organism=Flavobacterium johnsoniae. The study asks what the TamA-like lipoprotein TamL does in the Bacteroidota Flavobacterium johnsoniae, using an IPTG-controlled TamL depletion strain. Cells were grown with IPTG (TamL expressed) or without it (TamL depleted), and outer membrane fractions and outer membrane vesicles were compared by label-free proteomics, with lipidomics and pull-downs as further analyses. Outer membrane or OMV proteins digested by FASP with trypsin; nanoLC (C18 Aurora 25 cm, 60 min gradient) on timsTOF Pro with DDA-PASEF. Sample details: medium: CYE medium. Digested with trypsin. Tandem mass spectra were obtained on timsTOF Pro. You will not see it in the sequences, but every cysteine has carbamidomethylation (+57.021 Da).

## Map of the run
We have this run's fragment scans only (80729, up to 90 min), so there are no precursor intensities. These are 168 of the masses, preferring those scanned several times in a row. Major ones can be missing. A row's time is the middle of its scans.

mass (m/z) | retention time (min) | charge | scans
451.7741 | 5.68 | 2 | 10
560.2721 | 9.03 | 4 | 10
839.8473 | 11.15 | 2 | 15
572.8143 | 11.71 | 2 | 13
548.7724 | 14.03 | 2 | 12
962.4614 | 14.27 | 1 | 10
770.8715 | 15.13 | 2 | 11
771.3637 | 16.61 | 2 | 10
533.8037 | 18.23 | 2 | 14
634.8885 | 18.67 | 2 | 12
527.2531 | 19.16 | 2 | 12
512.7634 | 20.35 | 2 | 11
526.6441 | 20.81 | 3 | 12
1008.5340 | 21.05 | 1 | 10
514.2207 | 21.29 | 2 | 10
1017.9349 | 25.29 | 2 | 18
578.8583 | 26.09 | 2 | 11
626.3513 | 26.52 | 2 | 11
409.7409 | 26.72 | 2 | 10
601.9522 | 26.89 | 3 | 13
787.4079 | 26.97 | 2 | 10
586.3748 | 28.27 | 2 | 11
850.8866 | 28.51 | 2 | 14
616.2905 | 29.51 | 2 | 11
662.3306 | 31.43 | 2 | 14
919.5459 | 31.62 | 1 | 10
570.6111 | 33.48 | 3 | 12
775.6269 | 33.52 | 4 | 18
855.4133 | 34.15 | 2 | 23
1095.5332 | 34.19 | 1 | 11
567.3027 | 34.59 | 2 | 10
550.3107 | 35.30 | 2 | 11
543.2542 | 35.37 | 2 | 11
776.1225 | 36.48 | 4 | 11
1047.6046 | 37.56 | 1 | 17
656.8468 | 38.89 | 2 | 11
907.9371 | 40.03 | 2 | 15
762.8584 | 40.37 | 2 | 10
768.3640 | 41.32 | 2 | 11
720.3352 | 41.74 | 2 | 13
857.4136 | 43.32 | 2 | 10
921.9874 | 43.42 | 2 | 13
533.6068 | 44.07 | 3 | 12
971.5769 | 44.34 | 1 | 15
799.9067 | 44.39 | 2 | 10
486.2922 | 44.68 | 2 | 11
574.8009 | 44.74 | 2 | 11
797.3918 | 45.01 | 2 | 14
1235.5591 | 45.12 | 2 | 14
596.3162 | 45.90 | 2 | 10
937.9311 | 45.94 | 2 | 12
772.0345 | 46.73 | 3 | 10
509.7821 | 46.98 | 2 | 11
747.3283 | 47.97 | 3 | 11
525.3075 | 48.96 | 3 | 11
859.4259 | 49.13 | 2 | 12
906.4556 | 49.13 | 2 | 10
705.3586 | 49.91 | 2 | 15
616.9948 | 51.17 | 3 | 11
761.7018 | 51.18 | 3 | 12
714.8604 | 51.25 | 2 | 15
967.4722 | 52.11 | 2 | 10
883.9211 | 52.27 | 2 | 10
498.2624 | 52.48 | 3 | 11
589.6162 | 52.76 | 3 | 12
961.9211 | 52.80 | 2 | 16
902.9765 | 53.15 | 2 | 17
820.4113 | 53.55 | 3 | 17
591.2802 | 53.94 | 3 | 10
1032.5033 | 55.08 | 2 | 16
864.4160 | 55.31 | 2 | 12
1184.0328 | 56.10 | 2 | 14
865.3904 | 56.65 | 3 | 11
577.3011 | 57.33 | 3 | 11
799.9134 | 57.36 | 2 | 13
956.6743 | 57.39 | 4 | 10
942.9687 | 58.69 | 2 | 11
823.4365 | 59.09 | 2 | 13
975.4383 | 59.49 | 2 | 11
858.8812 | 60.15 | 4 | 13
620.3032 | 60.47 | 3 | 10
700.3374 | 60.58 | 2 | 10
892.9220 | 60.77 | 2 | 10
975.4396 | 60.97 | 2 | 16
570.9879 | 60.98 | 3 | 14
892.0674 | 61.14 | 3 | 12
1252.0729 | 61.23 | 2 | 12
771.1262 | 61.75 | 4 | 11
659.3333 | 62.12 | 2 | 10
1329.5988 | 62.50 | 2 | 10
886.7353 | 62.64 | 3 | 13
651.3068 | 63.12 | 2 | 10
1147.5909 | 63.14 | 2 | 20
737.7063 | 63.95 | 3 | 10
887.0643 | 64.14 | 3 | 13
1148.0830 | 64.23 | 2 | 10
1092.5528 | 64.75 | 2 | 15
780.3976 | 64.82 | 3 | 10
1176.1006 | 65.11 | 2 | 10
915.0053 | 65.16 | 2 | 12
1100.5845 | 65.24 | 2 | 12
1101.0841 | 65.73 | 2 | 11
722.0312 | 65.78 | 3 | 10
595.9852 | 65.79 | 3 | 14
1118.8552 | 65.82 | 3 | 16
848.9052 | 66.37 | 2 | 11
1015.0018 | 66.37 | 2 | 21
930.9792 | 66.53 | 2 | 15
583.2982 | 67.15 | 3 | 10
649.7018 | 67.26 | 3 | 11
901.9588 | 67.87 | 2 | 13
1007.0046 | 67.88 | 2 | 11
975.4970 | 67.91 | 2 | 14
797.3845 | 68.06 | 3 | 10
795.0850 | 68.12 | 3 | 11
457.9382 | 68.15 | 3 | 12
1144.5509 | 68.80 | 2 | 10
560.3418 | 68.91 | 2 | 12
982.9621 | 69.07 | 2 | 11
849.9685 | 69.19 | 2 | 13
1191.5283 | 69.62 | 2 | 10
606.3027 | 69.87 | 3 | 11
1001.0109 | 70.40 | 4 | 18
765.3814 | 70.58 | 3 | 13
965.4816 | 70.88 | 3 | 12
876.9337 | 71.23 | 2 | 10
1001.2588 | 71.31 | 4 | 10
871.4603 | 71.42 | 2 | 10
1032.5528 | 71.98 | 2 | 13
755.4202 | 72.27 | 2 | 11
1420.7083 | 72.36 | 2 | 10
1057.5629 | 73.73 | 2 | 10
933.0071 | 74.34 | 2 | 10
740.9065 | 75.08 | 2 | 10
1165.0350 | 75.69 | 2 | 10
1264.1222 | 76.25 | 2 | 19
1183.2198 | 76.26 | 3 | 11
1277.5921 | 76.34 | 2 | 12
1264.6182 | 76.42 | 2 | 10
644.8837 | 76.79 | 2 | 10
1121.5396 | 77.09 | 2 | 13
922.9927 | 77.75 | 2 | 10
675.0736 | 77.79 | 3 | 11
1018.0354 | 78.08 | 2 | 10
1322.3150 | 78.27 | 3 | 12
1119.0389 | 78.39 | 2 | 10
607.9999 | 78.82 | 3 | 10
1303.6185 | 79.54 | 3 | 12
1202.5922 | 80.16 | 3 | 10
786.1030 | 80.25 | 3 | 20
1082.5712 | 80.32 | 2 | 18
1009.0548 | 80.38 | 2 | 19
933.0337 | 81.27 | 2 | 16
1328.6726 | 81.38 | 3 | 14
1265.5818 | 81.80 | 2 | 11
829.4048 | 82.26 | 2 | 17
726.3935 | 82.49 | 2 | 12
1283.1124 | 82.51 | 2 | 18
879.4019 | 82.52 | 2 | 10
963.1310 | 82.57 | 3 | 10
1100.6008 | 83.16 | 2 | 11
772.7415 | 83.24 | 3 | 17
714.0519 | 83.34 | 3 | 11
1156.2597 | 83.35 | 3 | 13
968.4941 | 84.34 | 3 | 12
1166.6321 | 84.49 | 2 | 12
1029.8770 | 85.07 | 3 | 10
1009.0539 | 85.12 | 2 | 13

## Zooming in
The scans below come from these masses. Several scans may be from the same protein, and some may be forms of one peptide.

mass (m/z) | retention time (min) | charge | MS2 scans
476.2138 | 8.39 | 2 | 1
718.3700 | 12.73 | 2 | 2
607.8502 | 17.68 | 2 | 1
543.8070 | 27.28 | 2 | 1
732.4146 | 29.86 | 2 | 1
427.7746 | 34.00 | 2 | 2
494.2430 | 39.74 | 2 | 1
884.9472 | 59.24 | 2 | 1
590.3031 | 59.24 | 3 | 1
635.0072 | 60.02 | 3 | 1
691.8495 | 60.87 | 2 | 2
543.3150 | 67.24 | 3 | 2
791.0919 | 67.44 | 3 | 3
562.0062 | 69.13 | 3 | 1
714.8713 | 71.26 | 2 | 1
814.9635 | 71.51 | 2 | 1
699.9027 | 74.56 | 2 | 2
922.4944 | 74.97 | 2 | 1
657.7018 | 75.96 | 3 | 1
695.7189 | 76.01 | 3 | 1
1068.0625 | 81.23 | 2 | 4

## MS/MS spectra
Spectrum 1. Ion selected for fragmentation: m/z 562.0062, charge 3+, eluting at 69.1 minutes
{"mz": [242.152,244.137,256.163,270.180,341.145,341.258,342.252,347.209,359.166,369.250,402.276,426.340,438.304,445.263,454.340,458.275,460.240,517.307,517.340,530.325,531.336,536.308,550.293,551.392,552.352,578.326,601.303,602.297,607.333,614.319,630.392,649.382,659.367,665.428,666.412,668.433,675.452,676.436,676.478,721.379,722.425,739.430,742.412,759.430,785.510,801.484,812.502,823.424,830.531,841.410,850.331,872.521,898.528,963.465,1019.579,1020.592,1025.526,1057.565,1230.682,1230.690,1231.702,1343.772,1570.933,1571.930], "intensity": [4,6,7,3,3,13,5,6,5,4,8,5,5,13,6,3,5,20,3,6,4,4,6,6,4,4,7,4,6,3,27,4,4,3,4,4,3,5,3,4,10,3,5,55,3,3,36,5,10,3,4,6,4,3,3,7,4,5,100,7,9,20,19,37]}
Rank 1: IKVIPNFIELDKVR - fairly confident
Protein: N-acetyl-alpha-D-glucosaminyl L-malate synthase BshA (SAMN05444388_10250, A0A1M5IEC5)
Peak identities: b3 (341.26), y3 (402.28), a4 (426.34), int(KVIP) (438.30), b4 (454.34), y4 (517.31), b5 (551.39), y10-NH3^2 (607.33), y5 (630.39), b6 (665.43), y6-NH3 (742.41), y6 (759.43), b7 (812.50), y7 (872.52), y8 (1019.58), y10 (1230.68), y11 (1343.77), y13 (1570.93)

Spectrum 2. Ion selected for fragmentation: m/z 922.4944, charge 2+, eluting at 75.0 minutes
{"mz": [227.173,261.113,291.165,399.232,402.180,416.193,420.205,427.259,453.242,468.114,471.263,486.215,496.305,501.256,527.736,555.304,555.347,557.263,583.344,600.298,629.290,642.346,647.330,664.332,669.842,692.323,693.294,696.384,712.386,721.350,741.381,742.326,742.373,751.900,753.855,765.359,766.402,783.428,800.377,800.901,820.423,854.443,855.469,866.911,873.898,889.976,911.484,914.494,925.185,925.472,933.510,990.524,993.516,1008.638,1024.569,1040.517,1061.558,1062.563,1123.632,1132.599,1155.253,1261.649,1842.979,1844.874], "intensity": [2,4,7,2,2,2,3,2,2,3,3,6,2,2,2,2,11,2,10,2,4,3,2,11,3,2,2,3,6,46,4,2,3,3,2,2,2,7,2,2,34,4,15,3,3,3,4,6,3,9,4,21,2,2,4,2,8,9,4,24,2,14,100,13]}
Rank 1: LIDQLEAAGIVGPFEGSK - confident
Protein: DNA segregation ATPase FtsK/SpoIIIE, S-DNA-T family (SAMN05444388_106152, A0A1M5Q2U8)
Peak identities: b2 (227.17), y3 (291.17), y4 (420.21), b4-NH3 (453.24), a5 (555.35), b5 (583.34), y6 (664.33), b6 (712.39), y7 (721.35), y15^2 (751.90), b7-NH3 (766.40), b7 (783.43), y16-NH3^2 (800.90), y8 (820.42), b9 (911.48), y9 (933.51), y10 (990.52), b10 (1024.57), y11 (1061.56), y11 iso1 (1062.56), b11 (1123.63), y12 (1132.60), y13 (1261.65)

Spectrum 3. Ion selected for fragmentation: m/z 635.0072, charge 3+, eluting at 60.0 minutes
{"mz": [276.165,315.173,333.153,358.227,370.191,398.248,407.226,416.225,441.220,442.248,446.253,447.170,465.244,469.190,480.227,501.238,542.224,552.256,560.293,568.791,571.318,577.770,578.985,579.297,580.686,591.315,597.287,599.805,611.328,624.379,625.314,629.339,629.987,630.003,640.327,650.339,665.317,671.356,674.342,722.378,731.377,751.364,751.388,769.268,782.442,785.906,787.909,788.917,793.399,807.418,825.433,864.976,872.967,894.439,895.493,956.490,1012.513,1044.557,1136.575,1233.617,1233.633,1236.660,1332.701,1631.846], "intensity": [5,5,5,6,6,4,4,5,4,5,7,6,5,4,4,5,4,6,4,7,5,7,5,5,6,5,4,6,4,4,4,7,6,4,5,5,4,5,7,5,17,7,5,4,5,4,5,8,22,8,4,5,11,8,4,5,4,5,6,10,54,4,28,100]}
Rank 1: GTIGIEVPNKTPTMVSMK - confident
Protein: DNA segregation ATPase FtsK/SpoIIIE, S-DNA-T family (SAMN05444388_106152, A0A1M5Q2U8)
Peak identities: y10^2 (568.79), prec-NH3^3 (629.34), y13-H2O^2 (722.38), y13^2 (731.38), y14^2 (787.91), y7 (793.40), y15-H2O^2 (807.42), y16^2 (872.97), y8 (894.44), y10 (1136.58), y11 (1233.63), y12 (1332.70), y15 (1631.85)

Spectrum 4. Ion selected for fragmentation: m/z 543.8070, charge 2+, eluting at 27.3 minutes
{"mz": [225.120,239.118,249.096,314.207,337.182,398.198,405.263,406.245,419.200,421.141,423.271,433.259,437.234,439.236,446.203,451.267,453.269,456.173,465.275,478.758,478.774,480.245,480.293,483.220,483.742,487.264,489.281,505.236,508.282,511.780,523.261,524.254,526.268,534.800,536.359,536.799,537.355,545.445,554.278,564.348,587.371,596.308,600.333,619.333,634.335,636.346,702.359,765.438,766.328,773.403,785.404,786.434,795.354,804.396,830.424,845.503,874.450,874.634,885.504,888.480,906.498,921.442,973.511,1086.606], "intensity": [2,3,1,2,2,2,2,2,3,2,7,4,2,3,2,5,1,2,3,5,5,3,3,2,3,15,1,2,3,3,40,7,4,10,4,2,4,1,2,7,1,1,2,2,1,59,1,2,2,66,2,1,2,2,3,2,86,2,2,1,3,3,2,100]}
Rank 1: IVTHISNFR - confident
Protein: N-acetyl-alpha-D-glucosaminyl L-malate synthase BshA (SAMN05444388_10250, A0A1M5IEC5)
Peak identities: b3 (314.21), y3-NH3 (419.20), a4 (423.27), b4-H2O (433.26), b4 (451.27), y8^2 (487.26), y4 (523.26), prec-H2O^2 (534.80), b5 (564.35), y5 (636.35), y6 (773.40), y7 (874.45), y8 (973.51), prec (1086.61)

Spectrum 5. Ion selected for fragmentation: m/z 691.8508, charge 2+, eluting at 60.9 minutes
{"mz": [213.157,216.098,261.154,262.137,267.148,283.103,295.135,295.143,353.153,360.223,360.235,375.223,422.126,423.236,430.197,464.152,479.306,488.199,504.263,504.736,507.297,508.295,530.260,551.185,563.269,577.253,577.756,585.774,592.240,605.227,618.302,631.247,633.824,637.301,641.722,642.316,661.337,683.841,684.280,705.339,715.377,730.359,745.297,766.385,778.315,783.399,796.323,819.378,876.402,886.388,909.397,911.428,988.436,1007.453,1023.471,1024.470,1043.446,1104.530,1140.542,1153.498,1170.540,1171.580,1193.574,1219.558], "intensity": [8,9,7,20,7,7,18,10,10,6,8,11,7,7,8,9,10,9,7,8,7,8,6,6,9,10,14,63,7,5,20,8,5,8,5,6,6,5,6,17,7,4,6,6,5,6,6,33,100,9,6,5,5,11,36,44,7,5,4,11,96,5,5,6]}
Rank 1: VIFFGNSNEIDK - confident
Protein: N-acetyl-alpha-D-glucosaminyl L-malate synthase BshA (SAMN05444388_10250, A0A1M5IEC5)
Peak identities: b2 (213.16), y2 (262.14), int(FF-CO) (267.15), int(FF) (295.14), b3 (360.22), y3 (375.22), y8-NH3^2 (430.20), y4 (504.26), b4 (507.30), y10-NH3^2 (577.25), y10-NH3^2 iso1 (577.76), y10^2 (585.77), y5 (618.30), y11^2 (642.32), b6-NH3 (661.34), y6 (705.34), y7 (819.38), y8 (876.40), y9 (1023.47), y9 iso1 (1024.47), b10-NH3 (1104.53), y10-NH3 (1153.50), y10 (1170.54), b11-NH3 (1219.56)

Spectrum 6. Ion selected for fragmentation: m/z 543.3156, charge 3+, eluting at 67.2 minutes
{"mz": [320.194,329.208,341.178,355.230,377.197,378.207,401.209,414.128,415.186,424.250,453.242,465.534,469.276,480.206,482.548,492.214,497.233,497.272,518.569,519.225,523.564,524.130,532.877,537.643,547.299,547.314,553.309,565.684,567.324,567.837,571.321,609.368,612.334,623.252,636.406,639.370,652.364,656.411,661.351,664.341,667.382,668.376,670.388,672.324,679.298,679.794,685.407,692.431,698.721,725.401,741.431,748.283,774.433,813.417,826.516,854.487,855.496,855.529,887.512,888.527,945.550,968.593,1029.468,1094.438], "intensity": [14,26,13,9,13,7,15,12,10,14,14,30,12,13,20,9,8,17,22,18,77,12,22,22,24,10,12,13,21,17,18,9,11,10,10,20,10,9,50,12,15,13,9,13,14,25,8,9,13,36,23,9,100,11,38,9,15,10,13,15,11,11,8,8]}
Rank 1: TKNGLGIGILNAVTEK - fairly confident
Protein: Uncharacterized protein (Fjoh_1765, A5FJ27)
Peak identities: y3 (377.20), b4 (401.21), b5-NH3 (497.27), prec-NH3^3 (537.64), y5 (547.31), b6-H2O (553.31), b12-H2O^2 (567.84), b6 (571.32), y6 (661.35), b7-NH3 (667.38), b14-NH3^2 (668.38), b8 (741.43), y7 (774.43), y8 (887.51)

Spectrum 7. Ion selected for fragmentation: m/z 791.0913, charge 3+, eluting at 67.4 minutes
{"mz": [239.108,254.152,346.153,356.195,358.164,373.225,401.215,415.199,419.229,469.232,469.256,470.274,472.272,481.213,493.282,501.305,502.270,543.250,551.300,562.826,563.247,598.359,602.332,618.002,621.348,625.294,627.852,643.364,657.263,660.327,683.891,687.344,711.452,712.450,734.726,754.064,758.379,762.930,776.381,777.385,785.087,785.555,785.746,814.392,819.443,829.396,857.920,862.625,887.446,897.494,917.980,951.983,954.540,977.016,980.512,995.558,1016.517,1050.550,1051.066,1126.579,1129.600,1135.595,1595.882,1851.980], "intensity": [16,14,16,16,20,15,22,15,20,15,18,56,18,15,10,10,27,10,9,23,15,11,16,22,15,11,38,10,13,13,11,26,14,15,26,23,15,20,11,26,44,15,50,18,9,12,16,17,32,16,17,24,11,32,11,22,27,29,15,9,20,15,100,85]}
Rank 1: IGTFTQQAGTLEGIENIKPPTR - confident
Protein: Uncharacterized protein (Fjoh_1765, A5FJ27)
Peak identities: b3-H2O (254.15), y3-NH3 (356.20), y3 (373.23), b4-H2O (401.22), b4 (419.23), y8-NH3^2 (469.26), y4 (470.27), b5-H2O (502.27), y10^2 (562.83), y5 (598.36), y12^2 (683.89), y6 (711.45), b7-H2O (758.38), y14^2 (762.93), b7 (776.38), prec-H2O^3 (785.09), y17-NH3^2 (917.98), y8 (954.54), y18^2 (977.02), y19^2 (1050.55), y21^2 (1129.60), y15 (1595.88), y17 (1851.98)

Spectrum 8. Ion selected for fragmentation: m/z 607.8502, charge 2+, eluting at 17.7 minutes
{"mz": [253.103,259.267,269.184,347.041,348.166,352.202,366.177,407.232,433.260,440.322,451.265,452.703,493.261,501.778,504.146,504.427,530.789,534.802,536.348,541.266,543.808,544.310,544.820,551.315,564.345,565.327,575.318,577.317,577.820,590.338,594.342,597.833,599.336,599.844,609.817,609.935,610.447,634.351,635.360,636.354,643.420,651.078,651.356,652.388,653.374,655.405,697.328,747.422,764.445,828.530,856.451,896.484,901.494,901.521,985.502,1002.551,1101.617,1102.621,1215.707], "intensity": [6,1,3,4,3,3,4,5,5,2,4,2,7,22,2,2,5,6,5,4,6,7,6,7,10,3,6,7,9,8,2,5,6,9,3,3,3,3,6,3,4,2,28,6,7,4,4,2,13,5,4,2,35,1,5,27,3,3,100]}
Compared with scan 4, this peptide measures about 128.09 Da heavier. The peaks in common include scan 4's b4 and b5. Moved by the same mass: scan 4's y4 to 651.36 (y5 here), y5 to 764.45 (y6 here), y6 to 901.49 (y7 here), y7 to 1002.55 (y8 here), y8 to 1101.62 (y9 here).
Rank 1: IVTHISNFRK - confident
Protein: N-acetyl-alpha-D-glucosaminyl L-malate synthase BshA (SAMN05444388_10250, A0A1M5IEC5)
Peak identities: b4-H2O (433.26), b4 (451.27), y8-NH3^2 (493.26), y8^2 (501.78), b9^2 (534.80), y9^2 (551.32), b5 (564.35), prec-NH3^2 (599.34), y5 (651.36), b7-H2O (747.42), y6 (764.45), y7 (901.49), y8 (1002.55), y9 (1101.62), y9 iso1 (1102.62)

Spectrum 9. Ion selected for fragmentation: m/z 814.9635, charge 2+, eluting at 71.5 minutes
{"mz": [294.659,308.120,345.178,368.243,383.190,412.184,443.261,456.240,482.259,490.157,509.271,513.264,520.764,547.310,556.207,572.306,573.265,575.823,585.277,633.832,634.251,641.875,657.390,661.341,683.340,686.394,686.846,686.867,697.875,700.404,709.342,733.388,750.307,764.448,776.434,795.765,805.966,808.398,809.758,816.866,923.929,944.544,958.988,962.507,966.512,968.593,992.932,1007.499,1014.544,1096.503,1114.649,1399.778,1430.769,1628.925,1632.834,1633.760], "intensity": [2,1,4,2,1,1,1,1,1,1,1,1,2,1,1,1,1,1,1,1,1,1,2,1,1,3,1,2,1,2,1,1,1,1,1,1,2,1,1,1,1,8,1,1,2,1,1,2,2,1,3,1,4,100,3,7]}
Rank 1: TKN(deam)GLGIGILNAVTEK - fairly confident
Protein: Uncharacterized protein (Fjoh_1765, A5FJ27)
Peak identities: b3 (345.18), y5 (547.31), b6 (572.31), y14^2 (700.40), y15^2 (764.45), prec-H2O^2 (805.97), y9 (944.54), b10 (968.59), y11 (1114.65), y14 (1399.78), prec (1628.93)

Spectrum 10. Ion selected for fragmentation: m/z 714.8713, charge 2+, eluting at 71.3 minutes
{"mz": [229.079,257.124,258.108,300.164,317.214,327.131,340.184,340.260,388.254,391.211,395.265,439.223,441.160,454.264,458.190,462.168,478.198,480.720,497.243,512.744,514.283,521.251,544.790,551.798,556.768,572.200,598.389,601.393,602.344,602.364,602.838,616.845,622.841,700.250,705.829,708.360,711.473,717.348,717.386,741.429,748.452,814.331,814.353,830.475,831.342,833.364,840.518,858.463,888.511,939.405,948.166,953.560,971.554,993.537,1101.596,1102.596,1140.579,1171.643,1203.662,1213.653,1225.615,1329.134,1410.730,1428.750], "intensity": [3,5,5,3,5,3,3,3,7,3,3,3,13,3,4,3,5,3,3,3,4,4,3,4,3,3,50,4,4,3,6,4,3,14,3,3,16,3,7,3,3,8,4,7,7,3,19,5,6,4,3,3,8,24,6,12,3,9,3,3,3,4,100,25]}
Rank 1: QEAEMELPIALGK - confident
Protein: DNA segregation ATPase FtsK/SpoIIIE, S-DNA-T family (SAMN05444388_106152, A0A1M5Q2U8)
Peak identities: b2 (258.11), y3 (317.21), int(ELP) (340.18), y4 (388.25), int(LPIA) (395.27), b4-NH3 (441.16), b4 (458.19), b5-NH3 (572.20), y6 (598.39), b6-H2O (700.25), y7 (711.47), b7-NH3 (814.33), b7 (831.34), y8 (840.52), y9-H2O (953.56), y9 (971.55), y11 (1171.64), b11 (1225.62)

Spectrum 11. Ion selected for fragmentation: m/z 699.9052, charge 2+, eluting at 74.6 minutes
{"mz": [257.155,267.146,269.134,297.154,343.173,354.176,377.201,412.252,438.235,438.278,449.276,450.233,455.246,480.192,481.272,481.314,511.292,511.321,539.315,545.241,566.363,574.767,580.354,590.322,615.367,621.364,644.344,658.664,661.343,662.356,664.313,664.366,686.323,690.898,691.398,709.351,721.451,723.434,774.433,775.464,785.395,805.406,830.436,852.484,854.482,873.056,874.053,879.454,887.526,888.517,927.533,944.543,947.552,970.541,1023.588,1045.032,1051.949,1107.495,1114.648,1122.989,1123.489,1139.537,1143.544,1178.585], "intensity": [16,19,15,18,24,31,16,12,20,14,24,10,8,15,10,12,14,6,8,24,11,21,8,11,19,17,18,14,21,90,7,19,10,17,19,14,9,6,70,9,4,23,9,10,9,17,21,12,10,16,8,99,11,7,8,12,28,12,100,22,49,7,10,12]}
Relative to scan 6, the neutral mass is about 229.13 Da lighter. The peaks in common include that scan's y3, y6, y7 and y8.
Rank 1: NGLGIGILNAVTEK - confident
Protein: Uncharacterized protein (Fjoh_1765, A5FJ27)
Peak identities: b3-H2O (267.15), y3 (377.20), int(ILNA) (412.25), b5-NH3 (438.24), y6 (661.34), prec-H2O^2 (690.90), prec-NH3^2 (691.40), y7 (774.43), b9 (852.48), y8 (887.53), y9-NH3 (927.53), y9 (944.54), y11 (1114.65)

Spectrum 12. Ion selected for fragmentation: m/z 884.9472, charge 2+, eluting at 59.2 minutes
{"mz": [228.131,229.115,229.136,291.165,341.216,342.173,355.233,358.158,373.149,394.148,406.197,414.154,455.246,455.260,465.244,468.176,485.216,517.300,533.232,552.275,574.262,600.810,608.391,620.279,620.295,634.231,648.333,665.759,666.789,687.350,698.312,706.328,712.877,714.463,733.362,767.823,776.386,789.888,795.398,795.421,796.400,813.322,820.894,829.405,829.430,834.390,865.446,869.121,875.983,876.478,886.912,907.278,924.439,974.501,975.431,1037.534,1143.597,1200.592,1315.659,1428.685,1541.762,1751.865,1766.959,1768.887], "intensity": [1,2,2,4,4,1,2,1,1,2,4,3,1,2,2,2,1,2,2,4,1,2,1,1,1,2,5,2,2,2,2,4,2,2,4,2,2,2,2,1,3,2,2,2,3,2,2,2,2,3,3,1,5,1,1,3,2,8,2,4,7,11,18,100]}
Rank 1: INLNNYIEFNKDSGK - confident
Protein: Uncharacterized protein (Fjoh_1765, A5FJ27)
Peak identities: b2 (228.13), y3 (291.17), b3 (341.22), y4 (406.20), b4 (455.26), b5-NH3 (552.28), y10^2 (600.81), y6 (648.33), y12-NH3^2 (706.33), y7 (795.40), y8 (924.44), b8 (974.50), y9 (1037.53), y10 (1200.59), y12 (1428.69), y13 (1541.76), prec (1768.89)

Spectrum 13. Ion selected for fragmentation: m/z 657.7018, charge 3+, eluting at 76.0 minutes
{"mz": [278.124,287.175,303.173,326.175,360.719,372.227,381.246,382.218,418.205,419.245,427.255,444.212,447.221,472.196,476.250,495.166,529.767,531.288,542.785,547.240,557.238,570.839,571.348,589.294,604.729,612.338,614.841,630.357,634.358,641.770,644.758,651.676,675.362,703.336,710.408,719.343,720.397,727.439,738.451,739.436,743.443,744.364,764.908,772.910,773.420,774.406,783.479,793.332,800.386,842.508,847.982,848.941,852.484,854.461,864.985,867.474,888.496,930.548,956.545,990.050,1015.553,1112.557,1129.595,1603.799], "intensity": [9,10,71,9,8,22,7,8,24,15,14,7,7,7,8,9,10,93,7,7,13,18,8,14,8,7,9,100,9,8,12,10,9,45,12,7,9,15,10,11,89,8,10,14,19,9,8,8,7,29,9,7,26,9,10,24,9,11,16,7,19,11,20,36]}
Rank 1: VVVEPLTNYNVLVLDQR - confident
Protein: Uncharacterized protein (Fjoh_1765, A5FJ27)
Peak identities: y2 (303.17), y6^2 (372.23), y3 (418.21), b4 (427.26), y4 (531.29), int(PLTNY) (589.29), y5-H2O (612.34), y5 (630.36), b7 (738.45), y6 (743.44), y13^2 (772.91), y7 (842.51), b8 (852.48), y8 (956.55), b9 (1015.55), b10-NH3 (1112.56), b10 (1129.60)

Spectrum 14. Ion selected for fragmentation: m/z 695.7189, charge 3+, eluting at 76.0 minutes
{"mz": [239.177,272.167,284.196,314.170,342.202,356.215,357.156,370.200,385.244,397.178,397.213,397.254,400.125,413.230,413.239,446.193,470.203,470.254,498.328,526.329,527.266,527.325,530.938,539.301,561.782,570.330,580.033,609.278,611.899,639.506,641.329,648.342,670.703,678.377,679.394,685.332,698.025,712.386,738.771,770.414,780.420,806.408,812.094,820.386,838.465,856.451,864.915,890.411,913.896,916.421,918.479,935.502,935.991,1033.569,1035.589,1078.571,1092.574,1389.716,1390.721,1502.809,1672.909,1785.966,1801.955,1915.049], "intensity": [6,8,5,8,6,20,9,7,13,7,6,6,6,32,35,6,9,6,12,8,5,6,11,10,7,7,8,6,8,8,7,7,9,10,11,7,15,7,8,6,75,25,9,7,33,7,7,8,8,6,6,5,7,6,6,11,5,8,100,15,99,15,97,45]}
Rank 1: AVLEIGIPCVVKPLMSSSGK - fairly confident
Protein: Formate-dependent phosphoribosylglycinamide formyltransferase (purT, A5FJ49)
Peak identities: b3 (284.20), int(VLE) (342.20), int(LEI) (356.22), a4 (385.24), b4 (413.24), a5 (498.33), b5 (526.33), y15^2 (780.42), y8 (806.41), b9-H2O (935.50), y10 (1033.57), y13 (1389.72), y14 (1502.81), y16 (1672.91), y17 (1801.96), y18 (1915.05)

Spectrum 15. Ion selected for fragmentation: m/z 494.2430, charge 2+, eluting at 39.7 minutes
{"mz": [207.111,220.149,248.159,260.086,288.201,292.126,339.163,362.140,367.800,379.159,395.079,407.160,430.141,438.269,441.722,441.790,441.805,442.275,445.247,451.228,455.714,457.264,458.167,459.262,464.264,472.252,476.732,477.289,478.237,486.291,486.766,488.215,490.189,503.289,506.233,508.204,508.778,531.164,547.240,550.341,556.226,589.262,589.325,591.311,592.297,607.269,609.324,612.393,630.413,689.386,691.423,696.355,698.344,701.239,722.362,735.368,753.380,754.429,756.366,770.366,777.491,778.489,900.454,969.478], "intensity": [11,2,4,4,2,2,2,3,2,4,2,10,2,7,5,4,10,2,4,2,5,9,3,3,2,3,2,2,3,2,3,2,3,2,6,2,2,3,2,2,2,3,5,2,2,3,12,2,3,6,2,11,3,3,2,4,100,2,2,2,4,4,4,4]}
Rank 1: SFGSDFVTK - confident
Protein: Uncharacterized protein (Fjoh_1765, A5FJ27)
Peak identities: a2 (207.11), y2 (248.16), int(GSD) (260.09), b3 (292.13), b4 (379.16), y8-H2O^2 (441.72), y5-H2O (591.31), y5-NH3 (592.30), y5 (609.32), y6 (696.36), y7-H2O (735.37), y7 (753.38), y8 (900.45)

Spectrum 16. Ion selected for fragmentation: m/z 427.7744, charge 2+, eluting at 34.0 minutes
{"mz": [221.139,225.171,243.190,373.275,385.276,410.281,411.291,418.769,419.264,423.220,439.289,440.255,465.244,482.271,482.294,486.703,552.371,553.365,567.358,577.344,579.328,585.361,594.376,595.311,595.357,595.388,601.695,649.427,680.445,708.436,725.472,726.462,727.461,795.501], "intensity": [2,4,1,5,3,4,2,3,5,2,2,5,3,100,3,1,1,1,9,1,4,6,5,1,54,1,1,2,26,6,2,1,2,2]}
Rank 1: RIPDIIK - fairly confident
Protein: N-acetyl-alpha-D-glucosaminyl L-malate synthase BshA (SAMN05444388_10250, A0A1M5IEC5)
Peak identities: y3 (373.28), prec-H2O^2 (418.77), prec-NH3^2 (419.26), b4-NH3 (465.24), b4 (482.27), y5-H2O (567.36), b5-H2O (577.34), y5 (585.36), b5 (595.36), y6-H2O (680.45), b6 (708.44)

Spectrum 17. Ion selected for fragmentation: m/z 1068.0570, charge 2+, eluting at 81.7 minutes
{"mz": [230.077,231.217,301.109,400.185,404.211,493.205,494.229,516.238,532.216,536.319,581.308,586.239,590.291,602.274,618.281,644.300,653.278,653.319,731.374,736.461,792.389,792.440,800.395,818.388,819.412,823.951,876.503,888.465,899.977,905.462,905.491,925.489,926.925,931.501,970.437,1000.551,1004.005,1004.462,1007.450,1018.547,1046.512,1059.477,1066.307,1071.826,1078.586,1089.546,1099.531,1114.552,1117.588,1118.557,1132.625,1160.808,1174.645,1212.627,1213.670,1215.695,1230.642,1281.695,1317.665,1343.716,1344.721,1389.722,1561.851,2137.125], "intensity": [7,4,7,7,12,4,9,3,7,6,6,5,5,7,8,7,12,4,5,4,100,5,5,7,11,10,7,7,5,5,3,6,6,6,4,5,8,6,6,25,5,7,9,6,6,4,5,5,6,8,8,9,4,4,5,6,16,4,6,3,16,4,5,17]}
Rank 1: GINDAFTVDAILIPDFGQTK - fairly confident
Protein: Uncharacterized protein (Fjoh_1765, A5FJ27)
Peak identities: b4 (400.19), a6 (590.29), b6 (618.28), y7 (792.39), b8-H2O (800.40), y15-H2O^2 (823.95), y8 (905.46), y9-H2O (1000.55), b10 (1004.46), y9 (1018.55), b11-H2O (1099.53), b12-H2O (1212.63), b12 (1230.64), b13 (1343.72)

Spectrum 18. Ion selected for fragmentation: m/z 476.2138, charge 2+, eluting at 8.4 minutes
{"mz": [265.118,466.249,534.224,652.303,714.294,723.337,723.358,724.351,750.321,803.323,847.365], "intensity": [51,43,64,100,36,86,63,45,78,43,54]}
Rank 1: NNASNFER - fairly confident
Protein: Uncharacterized protein (Fjoh_1765, A5FJ27)
Peak identities: y5 (652.30), y6 (723.34)

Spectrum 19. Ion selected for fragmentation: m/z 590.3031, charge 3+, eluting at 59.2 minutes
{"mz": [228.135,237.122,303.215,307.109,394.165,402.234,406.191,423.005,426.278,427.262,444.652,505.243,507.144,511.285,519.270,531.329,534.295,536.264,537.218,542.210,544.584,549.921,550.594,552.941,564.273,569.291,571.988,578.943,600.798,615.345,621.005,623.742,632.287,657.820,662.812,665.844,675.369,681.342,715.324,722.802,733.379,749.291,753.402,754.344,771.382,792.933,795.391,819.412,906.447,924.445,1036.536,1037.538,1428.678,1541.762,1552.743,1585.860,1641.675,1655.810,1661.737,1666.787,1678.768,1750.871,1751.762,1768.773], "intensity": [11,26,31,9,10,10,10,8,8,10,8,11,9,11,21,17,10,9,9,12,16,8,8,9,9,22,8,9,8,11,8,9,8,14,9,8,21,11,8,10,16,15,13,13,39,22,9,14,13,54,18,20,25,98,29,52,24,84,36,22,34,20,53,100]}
Same neutral mass as scan 12, at another charge and at about the same time. Recurring here: scan 12's b2, y4, y7, y8, y9, y10^2, y12 and y13.
Rank 1: INLNNYIEFNKDSGK - confident
Protein: Uncharacterized protein (Fjoh_1765, A5FJ27)
Peak identities: b2 (228.14), y4 (406.19), int(LNNY) (505.24), y9^2 (519.27), y5 (534.30), y10^2 (600.80), y11^2 (657.82), y13^2 (771.38), y7 (795.39), y14-H2O^2 (819.41), y8-H2O (906.45), y8 (924.45), y9 (1037.54), y12 (1428.68), y13 (1541.76), y14 (1655.81)

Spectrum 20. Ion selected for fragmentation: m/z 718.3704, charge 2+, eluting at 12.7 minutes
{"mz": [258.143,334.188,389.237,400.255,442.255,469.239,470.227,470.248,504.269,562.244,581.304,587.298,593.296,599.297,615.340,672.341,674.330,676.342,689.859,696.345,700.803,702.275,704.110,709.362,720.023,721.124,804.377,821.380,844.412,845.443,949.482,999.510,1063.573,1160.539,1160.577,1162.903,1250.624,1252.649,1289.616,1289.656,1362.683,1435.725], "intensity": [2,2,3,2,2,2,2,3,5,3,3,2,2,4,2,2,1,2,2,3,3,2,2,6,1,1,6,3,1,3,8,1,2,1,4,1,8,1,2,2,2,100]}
Rank 1: GQSTIKTESDIEK - confident
Protein: Formate-dependent phosphoribosylglycinamide formyltransferase (purT, A5FJ49)
Peak identities: y2-H2O (258.14), y3 (389.24), b5-H2O (469.24), b5-NH3 (470.23), y4 (504.27), b6 (615.34), y12^2 (689.86), prec-H2O^2 (709.36), y7-NH3 (804.38), y7 (821.38), b8 (845.44), y8 (949.48), b11 (1160.58), y11 (1250.62), b12 (1289.62), prec (1435.73)

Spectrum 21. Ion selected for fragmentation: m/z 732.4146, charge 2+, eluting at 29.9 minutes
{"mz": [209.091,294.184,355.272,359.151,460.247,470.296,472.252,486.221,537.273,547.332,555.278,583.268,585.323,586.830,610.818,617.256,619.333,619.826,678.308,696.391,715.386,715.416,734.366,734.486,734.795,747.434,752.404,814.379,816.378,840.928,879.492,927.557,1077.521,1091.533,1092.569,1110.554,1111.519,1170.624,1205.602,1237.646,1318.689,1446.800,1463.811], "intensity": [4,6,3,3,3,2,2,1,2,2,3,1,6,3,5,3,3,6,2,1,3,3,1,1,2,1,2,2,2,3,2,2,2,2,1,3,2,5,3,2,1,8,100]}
Rank 1: ILKDDKTLNEFK - fairly confident
Protein: N-acetyl-alpha-D-glucosaminyl L-malate synthase BshA (SAMN05444388_10250, A0A1M5IEC5)
Peak identities: y2 (294.18), b3 (355.27), b4 (470.30), y4 (537.27), y9^2 (555.28), b5 (585.32), y10-NH3^2 (610.82), y10^2 (619.33), b6-NH3 (696.39), y6-NH3 (734.37), y7 (879.49), b8 (927.56), y9-H2O (1091.53), b10 (1170.62), y10 (1237.65), prec (1463.81)

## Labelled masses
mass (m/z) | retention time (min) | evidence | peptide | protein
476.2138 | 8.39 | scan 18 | NNASNFER | Uncharacterized protein (A5FJ27)
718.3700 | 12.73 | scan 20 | GQSTIKTESDIEK | purT
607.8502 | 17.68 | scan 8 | IVTHISNFRK | N-acetyl-alpha-D-glucosaminyl L-malate synthase BshA (A0A1M5IEC5)
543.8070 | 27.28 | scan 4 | IVTHISNFR | N-acetyl-alpha-D-glucosaminyl L-malate synthase BshA (A0A1M5IEC5)
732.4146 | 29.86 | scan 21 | ILKDDKTLNEFK | N-acetyl-alpha-D-glucosaminyl L-malate synthase BshA (A0A1M5IEC5)
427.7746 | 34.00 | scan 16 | RIPDIIK | N-acetyl-alpha-D-glucosaminyl L-malate synthase BshA (A0A1M5IEC5)
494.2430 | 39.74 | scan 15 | SFGSDFVTK | Uncharacterized protein (A5FJ27)
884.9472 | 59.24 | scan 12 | INLNNYIEFNKDSGK | Uncharacterized protein (A5FJ27)
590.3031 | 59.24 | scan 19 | INLNNYIEFNKDSGK | Uncharacterized protein (A5FJ27)
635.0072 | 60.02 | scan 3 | GTIGIEVPNKTPTMVSMK | DNA segregation ATPase FtsK/SpoIIIE, S-DNA-T family (A0A1M5Q2U8)
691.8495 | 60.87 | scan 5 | VIFFGNSNEIDK | N-acetyl-alpha-D-glucosaminyl L-malate synthase BshA (A0A1M5IEC5)
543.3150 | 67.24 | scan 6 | TKNGLGIGILNAVTEK | Uncharacterized protein (A5FJ27)
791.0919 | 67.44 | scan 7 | IGTFTQQAGTLEGIENIKPPTR | Uncharacterized protein (A5FJ27)
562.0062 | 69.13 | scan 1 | IKVIPNFIELDKVR | N-acetyl-alpha-D-glucosaminyl L-malate synthase BshA (A0A1M5IEC5)
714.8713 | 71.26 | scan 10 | QEAEMELPIALGK | DNA segregation ATPase FtsK/SpoIIIE, S-DNA-T family (A0A1M5Q2U8)
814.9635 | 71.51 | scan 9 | TKN(deam)GLGIGILNAVTEK | Uncharacterized protein (A5FJ27)
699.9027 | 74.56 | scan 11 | NGLGIGILNAVTEK | Uncharacterized protein (A5FJ27)
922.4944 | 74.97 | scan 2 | LIDQLEAAGIVGPFEGSK | DNA segregation ATPase FtsK/SpoIIIE, S-DNA-T family (A0A1M5Q2U8)
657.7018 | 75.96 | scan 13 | VVVEPLTNYNVLVLDQR | Uncharacterized protein (A5FJ27)
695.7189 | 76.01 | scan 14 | AVLEIGIPCVVKPLMSSSGK | purT
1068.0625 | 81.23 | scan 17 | GINDAFTVDAILIPDFGQTK | Uncharacterized protein (A5FJ27)

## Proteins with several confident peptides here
- Scans 1, 4, 5, 8, 16 and 21: 6 peptides of N-acetyl-alpha-D-glucosaminyl L-malate synthase BshA (SAMN05444388_10250, A0A1M5IEC5). These scans cover residues 169-182, 201-210, 213-219, 257-268 and 335-346 of its 378 residues.
- Scans 2, 3 and 10: 3 peptides of DNA segregation ATPase FtsK/SpoIIIE, S-DNA-T family (SAMN05444388_106152, A0A1M5Q2U8). These scans cover residues 420-437, 446-458 and 778-795 of its 816 residues.
- Scans 6, 7, 9, 11, 12, 13, 15, 17, 18 and 19: 8 peptides of Uncharacterized protein (Fjoh_1765, A5FJ27). These scans cover residues 209-230, 262-281, 355-370, 386-402, 477-485, 523-537 and 757-764 of its 808 residues.
- Scans 14 and 20: 2 peptides of Formate-dependent phosphoribosylglycinamide formyltransferase (purT, A5FJ49). These scans cover residues 132-164 of its 385 residues.